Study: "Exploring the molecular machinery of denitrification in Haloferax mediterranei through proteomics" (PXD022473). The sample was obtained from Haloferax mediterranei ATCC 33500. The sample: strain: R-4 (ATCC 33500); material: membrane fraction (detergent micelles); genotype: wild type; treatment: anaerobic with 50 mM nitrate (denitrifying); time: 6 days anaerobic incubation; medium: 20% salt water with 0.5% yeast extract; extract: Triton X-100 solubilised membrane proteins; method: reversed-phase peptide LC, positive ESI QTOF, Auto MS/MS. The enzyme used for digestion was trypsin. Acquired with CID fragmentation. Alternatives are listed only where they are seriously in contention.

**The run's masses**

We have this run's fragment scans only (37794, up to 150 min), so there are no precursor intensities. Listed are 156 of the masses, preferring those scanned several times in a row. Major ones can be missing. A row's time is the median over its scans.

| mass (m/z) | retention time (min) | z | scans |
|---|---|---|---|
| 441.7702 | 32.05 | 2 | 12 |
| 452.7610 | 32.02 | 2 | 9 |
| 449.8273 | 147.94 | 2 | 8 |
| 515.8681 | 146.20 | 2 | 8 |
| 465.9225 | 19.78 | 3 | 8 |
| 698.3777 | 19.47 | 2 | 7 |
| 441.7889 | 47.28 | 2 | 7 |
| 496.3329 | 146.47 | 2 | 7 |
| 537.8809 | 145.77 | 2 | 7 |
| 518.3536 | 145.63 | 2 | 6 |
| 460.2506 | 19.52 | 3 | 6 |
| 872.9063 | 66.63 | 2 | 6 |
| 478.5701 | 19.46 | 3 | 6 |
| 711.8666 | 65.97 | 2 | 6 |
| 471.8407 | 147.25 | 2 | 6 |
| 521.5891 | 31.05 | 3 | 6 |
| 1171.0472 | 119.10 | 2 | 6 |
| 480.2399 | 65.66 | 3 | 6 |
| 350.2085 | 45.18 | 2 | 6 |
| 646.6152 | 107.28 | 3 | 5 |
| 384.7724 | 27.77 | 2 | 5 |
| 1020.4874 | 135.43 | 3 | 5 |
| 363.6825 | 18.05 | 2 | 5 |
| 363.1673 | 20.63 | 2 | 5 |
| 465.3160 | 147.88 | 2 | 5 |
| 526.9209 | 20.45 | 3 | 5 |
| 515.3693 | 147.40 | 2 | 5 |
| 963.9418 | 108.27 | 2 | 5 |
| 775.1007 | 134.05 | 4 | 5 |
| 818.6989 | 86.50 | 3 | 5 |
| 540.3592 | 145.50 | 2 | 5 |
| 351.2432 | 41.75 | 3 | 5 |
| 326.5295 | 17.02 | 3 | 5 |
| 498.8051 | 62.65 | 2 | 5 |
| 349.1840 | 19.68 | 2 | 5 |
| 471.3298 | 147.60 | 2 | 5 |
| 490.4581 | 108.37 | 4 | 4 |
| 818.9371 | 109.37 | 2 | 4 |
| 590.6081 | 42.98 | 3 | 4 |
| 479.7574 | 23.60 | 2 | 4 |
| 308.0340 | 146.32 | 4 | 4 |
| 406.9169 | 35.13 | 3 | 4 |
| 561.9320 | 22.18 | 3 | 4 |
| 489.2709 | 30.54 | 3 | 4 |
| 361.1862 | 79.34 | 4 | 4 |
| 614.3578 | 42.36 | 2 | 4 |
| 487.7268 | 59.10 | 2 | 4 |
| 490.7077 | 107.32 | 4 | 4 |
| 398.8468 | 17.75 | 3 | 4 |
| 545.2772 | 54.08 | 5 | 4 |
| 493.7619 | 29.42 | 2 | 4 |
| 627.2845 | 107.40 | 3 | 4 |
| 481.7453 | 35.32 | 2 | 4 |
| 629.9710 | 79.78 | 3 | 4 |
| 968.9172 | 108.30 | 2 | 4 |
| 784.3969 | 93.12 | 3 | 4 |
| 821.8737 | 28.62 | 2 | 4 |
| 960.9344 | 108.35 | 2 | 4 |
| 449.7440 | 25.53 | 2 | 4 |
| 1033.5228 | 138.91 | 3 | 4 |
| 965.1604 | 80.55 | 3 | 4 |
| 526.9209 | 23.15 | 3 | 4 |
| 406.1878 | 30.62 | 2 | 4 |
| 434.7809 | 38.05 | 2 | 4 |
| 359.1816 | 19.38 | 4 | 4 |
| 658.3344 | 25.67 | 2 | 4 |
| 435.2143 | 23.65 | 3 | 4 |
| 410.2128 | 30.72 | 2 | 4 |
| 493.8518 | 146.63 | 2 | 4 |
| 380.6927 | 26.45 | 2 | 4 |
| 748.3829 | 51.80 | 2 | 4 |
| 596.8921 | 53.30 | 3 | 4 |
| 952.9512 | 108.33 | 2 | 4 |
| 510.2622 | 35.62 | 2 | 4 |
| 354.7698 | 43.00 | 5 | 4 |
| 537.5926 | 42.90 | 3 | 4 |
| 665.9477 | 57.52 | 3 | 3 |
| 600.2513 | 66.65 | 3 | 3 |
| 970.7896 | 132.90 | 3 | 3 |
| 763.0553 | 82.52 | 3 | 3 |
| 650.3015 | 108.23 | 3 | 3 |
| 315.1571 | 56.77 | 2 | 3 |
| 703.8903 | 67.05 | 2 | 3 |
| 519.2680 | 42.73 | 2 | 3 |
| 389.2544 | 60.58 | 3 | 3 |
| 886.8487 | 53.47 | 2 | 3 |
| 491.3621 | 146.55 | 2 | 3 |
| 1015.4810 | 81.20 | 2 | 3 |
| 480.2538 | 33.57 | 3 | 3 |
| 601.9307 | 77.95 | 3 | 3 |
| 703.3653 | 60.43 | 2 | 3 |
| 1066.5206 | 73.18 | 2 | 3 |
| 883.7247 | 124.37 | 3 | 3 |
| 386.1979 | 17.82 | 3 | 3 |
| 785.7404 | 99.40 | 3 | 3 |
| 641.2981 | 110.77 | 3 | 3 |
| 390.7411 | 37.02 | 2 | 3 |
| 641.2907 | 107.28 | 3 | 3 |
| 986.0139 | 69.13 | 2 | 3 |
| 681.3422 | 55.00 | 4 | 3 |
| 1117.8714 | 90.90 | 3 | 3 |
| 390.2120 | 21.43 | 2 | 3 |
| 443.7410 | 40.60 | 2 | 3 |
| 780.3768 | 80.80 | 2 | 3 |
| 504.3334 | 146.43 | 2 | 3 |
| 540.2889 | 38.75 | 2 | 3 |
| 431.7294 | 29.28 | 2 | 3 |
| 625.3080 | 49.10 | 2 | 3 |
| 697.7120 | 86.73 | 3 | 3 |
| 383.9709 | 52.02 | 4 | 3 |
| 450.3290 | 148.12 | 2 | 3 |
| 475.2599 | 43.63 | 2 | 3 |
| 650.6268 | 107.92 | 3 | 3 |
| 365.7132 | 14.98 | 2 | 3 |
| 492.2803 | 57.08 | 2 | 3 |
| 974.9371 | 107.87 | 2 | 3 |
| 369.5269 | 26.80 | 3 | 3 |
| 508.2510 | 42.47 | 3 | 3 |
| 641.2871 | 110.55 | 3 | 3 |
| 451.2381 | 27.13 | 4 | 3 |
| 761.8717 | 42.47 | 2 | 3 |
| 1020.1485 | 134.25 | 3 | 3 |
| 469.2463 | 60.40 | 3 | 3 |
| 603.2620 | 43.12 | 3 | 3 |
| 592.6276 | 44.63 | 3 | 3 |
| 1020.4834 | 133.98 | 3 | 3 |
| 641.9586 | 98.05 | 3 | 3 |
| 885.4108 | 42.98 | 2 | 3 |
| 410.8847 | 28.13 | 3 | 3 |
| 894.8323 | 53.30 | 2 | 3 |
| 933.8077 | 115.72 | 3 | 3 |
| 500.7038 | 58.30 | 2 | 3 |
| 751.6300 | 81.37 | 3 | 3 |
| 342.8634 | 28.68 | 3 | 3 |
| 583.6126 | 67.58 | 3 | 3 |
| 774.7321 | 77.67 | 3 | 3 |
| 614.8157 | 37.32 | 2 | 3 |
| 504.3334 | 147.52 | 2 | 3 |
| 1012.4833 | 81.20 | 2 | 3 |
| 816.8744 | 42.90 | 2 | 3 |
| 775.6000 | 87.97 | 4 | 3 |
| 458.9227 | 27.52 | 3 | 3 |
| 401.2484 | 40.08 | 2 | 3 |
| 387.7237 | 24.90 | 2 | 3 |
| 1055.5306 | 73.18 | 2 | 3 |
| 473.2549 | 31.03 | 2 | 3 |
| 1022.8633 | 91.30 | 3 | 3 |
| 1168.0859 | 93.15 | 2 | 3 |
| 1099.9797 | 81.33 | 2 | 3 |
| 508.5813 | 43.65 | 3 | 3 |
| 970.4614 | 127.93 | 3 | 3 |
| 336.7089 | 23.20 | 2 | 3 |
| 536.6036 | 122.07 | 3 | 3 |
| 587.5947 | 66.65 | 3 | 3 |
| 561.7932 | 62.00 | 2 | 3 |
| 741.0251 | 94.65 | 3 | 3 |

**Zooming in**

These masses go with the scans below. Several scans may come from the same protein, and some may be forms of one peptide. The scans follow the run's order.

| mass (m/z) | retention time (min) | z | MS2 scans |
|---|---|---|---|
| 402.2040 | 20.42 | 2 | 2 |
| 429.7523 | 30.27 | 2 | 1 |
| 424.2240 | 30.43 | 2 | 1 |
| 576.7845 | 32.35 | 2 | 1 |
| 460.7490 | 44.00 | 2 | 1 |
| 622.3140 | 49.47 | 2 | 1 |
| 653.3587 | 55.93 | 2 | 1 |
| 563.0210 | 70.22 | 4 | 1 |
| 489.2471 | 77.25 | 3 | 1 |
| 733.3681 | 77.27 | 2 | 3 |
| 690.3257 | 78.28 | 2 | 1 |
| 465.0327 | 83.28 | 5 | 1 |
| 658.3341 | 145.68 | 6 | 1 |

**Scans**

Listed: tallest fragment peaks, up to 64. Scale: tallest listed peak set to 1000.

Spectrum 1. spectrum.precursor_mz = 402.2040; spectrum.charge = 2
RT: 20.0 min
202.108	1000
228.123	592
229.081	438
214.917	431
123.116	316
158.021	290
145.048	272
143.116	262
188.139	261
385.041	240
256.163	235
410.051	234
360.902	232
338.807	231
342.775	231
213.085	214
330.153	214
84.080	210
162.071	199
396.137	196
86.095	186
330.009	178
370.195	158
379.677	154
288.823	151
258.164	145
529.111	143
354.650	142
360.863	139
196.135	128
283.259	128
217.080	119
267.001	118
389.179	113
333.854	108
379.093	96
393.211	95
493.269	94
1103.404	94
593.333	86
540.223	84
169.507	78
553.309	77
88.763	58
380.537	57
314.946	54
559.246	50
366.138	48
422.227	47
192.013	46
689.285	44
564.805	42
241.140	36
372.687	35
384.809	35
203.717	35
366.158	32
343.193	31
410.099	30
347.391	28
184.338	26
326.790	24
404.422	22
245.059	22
Peptide matches: unidentified

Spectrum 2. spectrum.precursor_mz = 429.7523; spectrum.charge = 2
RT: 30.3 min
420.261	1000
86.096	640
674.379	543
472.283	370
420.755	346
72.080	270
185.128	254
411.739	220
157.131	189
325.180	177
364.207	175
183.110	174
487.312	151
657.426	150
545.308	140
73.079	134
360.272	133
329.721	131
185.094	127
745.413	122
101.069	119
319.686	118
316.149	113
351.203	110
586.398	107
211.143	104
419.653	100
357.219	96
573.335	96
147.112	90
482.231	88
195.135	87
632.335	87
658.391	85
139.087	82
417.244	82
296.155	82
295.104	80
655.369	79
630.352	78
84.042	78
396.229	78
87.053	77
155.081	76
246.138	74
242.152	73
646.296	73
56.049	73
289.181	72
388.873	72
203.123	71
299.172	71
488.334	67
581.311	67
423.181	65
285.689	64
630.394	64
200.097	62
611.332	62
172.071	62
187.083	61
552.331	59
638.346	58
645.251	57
Peptide matches:
* LATTPLSR (high, 90%)
Protein: ABC transporter permease (abcP, I3R3A9)
What each peak is:
* 86.096 = Imm-L/I
* 157.131 = a2+
* 185.128 = b2+
* 357.219 = y3-H2O+
* 364.207 = y7-H2O++
* 420.755 = prec-H2O++
* 472.283 = y4+
* 573.335 = y5+
* 674.379 = y6+
* 745.413 = y7+

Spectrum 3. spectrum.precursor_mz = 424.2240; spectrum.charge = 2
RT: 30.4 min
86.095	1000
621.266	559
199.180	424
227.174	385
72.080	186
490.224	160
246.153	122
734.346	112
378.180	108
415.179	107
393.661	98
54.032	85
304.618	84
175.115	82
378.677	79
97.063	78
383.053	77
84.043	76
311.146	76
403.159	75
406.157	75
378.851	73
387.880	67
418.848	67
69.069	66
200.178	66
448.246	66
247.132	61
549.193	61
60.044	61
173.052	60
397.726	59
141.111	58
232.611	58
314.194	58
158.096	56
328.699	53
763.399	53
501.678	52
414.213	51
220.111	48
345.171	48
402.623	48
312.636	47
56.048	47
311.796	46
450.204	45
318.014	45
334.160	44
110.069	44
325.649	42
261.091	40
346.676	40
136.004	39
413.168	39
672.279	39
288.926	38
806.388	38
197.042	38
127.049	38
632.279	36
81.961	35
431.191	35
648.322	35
Peptide matches:
* ILMEDAR (very high, 98%)
Protein: ArsR family transcriptional regulator (lrp, I3R8G0)
What each peak is:
* 84.043 = Imm-E-H2O
* 86.095 = Imm-L/I
* 175.115 = y1+
* 199.180 = a2+
* 227.174 = b2+
* 246.153 = y2+
* 261.091 = int. ME
* 490.224 = y4+
* 621.266 = y5+
* 734.346 = y6+

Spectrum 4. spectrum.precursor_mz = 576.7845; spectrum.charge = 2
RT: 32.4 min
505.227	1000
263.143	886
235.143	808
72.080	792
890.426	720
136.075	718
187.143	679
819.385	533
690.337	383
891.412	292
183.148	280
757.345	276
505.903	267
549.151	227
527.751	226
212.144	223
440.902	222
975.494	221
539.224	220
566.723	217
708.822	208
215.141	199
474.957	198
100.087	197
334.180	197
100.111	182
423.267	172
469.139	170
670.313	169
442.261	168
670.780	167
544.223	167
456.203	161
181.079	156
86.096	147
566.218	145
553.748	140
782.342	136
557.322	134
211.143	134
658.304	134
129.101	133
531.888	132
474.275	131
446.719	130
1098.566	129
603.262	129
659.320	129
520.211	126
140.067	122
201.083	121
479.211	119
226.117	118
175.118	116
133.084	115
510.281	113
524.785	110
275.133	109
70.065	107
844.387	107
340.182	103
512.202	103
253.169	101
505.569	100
Peptide matches:
* VYAEDTDALR (very high, 99%)
Protein: ArsR family transcriptional regulator (lrp, I3R8G0)
What each peak is:
* 72.080 = Imm-V
* 86.096 = Imm-L/I
* 136.075 = Imm-Y
* 175.118 = y1+
* 235.143 = a2+
* 263.143 = b2+
* 334.180 = b3+
* 474.275 = y4+
* 690.337 = y6+
* 819.385 = y7+
* 890.426 = y8+

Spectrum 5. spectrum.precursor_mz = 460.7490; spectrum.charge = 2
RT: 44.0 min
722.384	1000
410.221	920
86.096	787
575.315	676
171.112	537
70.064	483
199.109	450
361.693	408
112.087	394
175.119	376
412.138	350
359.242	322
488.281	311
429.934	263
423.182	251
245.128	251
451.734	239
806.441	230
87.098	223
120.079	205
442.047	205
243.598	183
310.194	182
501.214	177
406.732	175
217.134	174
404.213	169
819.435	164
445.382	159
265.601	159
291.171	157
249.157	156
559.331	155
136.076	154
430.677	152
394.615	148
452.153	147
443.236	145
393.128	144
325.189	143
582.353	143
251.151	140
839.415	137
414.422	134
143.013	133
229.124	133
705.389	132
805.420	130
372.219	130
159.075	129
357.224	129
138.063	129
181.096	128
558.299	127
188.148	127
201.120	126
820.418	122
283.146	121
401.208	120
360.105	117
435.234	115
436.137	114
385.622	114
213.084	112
Peptide matches:
* TPFSEIAR (very high, 99%)
Protein: ArsR family transcriptional regulator (lrp, I3R8G0)
What each peak is:
* 70.064 = Imm-P
* 86.096 = Imm-L/I
* 112.087 = Imm-R-NH3
* 120.079 = Imm-F
* 171.112 = a2+
* 175.119 = y1+
* 181.096 = b2-H2O+
* 199.109 = b2+
* 217.134 = int. PF-CO
* 245.128 = int. PF
* 359.242 = y3+
* 361.693 = y6++
* 410.221 = y7++
* 488.281 = y4+
* 575.315 = y5+
* 722.384 = y6+
* 819.435 = y7+

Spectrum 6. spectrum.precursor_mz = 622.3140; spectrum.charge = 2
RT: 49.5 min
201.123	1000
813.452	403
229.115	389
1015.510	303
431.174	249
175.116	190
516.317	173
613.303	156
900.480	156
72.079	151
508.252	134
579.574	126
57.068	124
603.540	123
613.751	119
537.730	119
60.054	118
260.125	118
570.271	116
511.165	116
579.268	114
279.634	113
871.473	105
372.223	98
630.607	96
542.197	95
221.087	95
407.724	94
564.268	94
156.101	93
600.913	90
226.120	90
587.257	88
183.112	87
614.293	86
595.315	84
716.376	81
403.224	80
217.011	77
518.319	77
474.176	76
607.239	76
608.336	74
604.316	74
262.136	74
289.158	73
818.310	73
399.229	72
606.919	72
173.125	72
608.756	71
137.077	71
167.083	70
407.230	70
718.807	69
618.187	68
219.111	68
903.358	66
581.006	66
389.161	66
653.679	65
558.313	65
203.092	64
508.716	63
Peptide matches:
* DIDSPAEIEVR (very high, 99%)
Protein: UDP diphosphate synthase (uppS, I3R704)
What each peak is:
* 72.079 = Imm-V
* 175.116 = y1+
* 201.123 = a2+
* 229.115 = b2+
* 403.224 = y3+
* 407.230 = y7++
* 431.174 = b4+
* 508.252 = y9++
* 516.317 = y4+
* 613.303 = prec-H2O++
* 813.452 = y7+
* 900.480 = y8+
* 1015.510 = y9+

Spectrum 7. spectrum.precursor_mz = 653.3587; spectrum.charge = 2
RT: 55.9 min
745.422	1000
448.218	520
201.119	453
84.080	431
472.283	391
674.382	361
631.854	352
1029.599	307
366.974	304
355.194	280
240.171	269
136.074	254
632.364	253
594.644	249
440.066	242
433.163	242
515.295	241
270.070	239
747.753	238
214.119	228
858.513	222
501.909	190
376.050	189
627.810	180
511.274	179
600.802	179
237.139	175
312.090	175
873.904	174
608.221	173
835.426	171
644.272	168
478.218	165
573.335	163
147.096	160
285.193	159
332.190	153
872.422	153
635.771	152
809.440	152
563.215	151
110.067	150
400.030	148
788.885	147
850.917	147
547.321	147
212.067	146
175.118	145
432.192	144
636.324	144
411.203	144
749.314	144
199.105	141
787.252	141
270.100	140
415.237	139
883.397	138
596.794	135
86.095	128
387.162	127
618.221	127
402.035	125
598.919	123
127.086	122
Relative to scan 2, the neutral mass is about 447.21 Da heavier. The peaks in common include that scan's y4+, y5+, y6+ and y7+.
Peptide matches:
* FEK[+43.0058]LATTPLSR (high, 90%)
Protein: ABC transporter permease (abcP, I3R3A9)
What each peak is:
* 86.095 = Imm-L/I
* 175.118 = y1+
* 448.218 = b3+
* 472.283 = y4+
* 573.335 = y5+
* 674.382 = y6+
* 745.422 = y7+
* 858.513 = y8+
* 1029.599 = y9+

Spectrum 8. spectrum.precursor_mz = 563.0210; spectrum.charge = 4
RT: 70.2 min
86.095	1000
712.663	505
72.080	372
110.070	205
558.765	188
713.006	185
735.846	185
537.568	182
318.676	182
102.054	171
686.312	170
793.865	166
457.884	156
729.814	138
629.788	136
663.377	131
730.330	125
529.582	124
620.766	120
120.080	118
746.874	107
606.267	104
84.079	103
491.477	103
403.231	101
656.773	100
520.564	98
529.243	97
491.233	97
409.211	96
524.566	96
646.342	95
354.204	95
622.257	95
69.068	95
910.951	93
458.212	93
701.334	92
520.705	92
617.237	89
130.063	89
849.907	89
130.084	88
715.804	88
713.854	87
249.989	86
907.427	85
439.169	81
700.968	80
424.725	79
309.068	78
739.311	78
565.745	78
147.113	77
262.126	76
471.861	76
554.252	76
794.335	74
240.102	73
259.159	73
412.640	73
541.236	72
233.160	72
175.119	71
Peptide matches:
* LGEHNIDVLEGNEQFINAAK plus a potassium ion in place of a proton (+37.956 Da), site not determined (low, 40%)
* none of these (low, 60%)
Protein: Trypsin (P00761, Sus scrofa), a common contaminant, if the peptide is right
What each peak is:
* 72.080 = Imm-V
* 84.079 = Imm-K-NH3
* 86.095 = Imm-L/I
* 102.054 = Imm-E
* 110.070 = Imm-H
* 120.080 = Imm-F
* 130.084 = y1-NH3+
* 147.113 = y1+
* 403.231 = y4+
* 558.765 = prec-NH3++++
* 620.766 = y11-H2O++
* 629.788 = y11++
* 646.342 = b6-H2O+
* 656.773 = b12-NH3++
* 663.377 = y6+
* 686.312 = y12++
* 712.663 = y19+++
* 729.814 = b13++
* 735.846 = y13++
* 849.907 = y15++

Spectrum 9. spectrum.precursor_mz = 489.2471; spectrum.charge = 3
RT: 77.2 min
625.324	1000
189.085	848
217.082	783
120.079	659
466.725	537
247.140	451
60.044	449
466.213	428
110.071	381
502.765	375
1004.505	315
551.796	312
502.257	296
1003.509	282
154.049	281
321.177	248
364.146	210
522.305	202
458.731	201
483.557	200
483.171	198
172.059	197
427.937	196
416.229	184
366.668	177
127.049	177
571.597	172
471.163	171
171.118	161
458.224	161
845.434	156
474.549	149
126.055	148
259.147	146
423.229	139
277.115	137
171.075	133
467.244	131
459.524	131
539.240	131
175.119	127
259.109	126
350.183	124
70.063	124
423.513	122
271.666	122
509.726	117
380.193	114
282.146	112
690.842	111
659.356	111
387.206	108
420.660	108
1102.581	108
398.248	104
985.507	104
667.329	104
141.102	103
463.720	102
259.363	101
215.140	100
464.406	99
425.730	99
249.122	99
Peptide matches:
* SEFVASWHSFLR (very high, 99%)
Protein: ABC transporter permease (abcP, I3R3A9)
What each peak is:
* 60.044 = a1+
* 110.071 = Imm-H
* 120.079 = Imm-F
* 175.119 = y1+
* 189.085 = a2+
* 217.082 = b2+
* 321.177 = y5-H2O++
* 364.146 = b3+
* 423.229 = y6++
* 458.224 = y7-NH3++
* 463.720 = b8-H2O++
* 502.257 = y8++
* 522.305 = y4+
* 551.796 = y9++
* 625.324 = y10++
* 659.356 = y5+
* 845.434 = y6+
* 985.507 = y8-H2O+
* 1003.509 = y8+
* 1004.505 = y8+ isotope
* 1102.581 = y9+

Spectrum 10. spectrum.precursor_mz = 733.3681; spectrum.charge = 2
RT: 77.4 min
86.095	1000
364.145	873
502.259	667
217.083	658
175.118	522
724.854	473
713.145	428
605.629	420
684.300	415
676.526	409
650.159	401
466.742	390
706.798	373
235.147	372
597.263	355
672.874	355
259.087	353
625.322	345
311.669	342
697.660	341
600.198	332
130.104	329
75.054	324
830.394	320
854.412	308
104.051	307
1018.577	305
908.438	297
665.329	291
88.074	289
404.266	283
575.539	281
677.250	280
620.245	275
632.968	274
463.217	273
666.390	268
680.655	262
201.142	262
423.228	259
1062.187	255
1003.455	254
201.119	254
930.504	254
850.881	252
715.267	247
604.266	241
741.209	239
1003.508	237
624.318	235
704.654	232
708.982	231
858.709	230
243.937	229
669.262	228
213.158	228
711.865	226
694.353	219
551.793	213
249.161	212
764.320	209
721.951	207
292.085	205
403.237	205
Same neutral mass as scan 9, at another charge and at about the same time. Recurring here: scan 9's b2+, b3+, y1+, y6++, y8+, y8++, y9++ and y10++.
Peptide matches:
* SEFVASWHSFLR (very high, 99%)
Protein: ABC transporter permease (abcP, I3R3A9)
What each peak is:
* 86.095 = Imm-L/I
* 175.118 = y1+
* 217.083 = b2+
* 364.145 = b3+
* 423.228 = y6++
* 463.217 = b4+
* 466.742 = y7++
* 502.259 = y8++
* 551.793 = y9++
* 625.322 = y10++
* 724.854 = prec-NH3++
* 1003.508 = y8+

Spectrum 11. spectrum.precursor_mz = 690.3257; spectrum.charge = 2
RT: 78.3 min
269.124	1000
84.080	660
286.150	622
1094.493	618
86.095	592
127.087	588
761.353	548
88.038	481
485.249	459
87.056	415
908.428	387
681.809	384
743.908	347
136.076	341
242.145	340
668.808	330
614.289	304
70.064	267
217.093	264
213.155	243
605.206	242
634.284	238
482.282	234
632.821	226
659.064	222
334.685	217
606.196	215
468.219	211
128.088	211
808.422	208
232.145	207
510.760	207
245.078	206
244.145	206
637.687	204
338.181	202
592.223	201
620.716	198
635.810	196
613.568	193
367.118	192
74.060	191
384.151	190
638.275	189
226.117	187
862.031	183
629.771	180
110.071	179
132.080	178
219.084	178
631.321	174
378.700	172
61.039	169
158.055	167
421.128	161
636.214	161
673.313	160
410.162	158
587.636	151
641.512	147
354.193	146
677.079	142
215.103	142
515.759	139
Peptide matches: unknown

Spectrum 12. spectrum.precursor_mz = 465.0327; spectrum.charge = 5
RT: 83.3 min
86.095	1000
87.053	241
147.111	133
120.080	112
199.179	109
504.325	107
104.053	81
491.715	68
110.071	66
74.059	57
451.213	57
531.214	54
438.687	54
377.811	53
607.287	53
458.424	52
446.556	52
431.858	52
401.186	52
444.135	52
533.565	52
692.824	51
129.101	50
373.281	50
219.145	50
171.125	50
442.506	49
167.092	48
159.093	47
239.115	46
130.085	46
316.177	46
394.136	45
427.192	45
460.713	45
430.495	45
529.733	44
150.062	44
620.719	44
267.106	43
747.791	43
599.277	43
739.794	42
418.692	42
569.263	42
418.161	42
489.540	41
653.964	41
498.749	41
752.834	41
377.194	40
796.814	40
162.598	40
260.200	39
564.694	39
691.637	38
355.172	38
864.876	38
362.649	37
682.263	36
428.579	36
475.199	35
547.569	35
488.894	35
Peptide matches:
* IITHPNFNGNTLDNDIMLIK plus a calcium ion in place of two protons (+37.947 Da), site not determined (low, 40%)
* none of these (low, 60%)
Protein: Trypsin (P00761, Sus scrofa), a common contaminant, if the peptide is right
What each peak is:
* 74.059 = y1++
* 86.095 = Imm-L/I
* 104.053 = Imm-M
* 110.071 = Imm-H
* 120.080 = Imm-F
* 129.101 = y1-H2O+
* 130.085 = y1-NH3+
* 147.111 = y1+
* 199.179 = a2+
* 239.115 = int. TH
* 260.200 = y2+
* 373.281 = y3+
* 491.715 = y8-NH3++
* 504.325 = y4+
* 607.287 = y10++
* 692.824 = y12++

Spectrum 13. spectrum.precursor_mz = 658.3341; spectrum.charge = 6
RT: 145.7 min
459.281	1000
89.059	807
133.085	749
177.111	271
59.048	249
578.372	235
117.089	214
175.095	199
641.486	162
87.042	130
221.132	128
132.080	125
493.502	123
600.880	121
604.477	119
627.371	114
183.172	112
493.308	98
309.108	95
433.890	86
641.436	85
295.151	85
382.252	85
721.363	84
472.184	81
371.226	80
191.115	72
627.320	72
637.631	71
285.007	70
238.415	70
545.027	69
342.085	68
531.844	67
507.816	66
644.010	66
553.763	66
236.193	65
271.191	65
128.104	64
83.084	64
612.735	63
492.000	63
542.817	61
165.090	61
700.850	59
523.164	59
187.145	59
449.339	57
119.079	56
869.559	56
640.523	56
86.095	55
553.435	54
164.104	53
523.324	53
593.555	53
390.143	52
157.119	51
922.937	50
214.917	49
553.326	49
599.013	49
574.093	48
Peptide matches: no reliable match

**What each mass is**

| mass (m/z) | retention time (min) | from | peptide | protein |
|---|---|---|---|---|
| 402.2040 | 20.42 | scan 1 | unassigned | - |
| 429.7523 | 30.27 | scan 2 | LATTPLSR | abcP |
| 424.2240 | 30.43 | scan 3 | ILMEDAR | lrp |
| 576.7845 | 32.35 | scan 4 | VYAEDTDALR | lrp |
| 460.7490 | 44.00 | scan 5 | TPFSEIAR | lrp |
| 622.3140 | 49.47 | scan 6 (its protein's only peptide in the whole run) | DIDSPAEIEVR | uppS (rests on one peptide) |
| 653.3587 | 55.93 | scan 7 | FEK[+43.0058]LATTPLSR | abcP |
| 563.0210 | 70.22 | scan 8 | LGEHNIDVLEGNEQFINAAK, carrying a potassium ion in place of a proton (+37.956 Da) at an undetermined site (only a guess) | Trypsin (P00761) of Sus scrofa, a contaminant, if the peptide is right |
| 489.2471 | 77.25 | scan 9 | SEFVASWHSFLR | abcP |
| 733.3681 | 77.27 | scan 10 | SEFVASWHSFLR | abcP |
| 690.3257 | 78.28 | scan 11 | unassigned | - |
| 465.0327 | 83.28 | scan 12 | IITHPNFNGNTLDNDIMLIK plus a calcium ion in place of two protons (+37.947 Da), site not determined (only a guess) | Trypsin (P00761) of Sus scrofa, a contaminant, if the peptide is right |
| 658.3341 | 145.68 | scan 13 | unassigned | - |

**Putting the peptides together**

- Scans 2, 7, 9 and 10: 3 peptides of ABC transporter permease (abcP, I3R3A9). These scans cover residues 9-20 and 90-100 of its 251 residues.
- Scans 3, 4 and 5: 3 peptides of ArsR family transcriptional regulator (lrp, I3R8G0). These scans cover residues 13-27 and 107-116 of its 156 residues.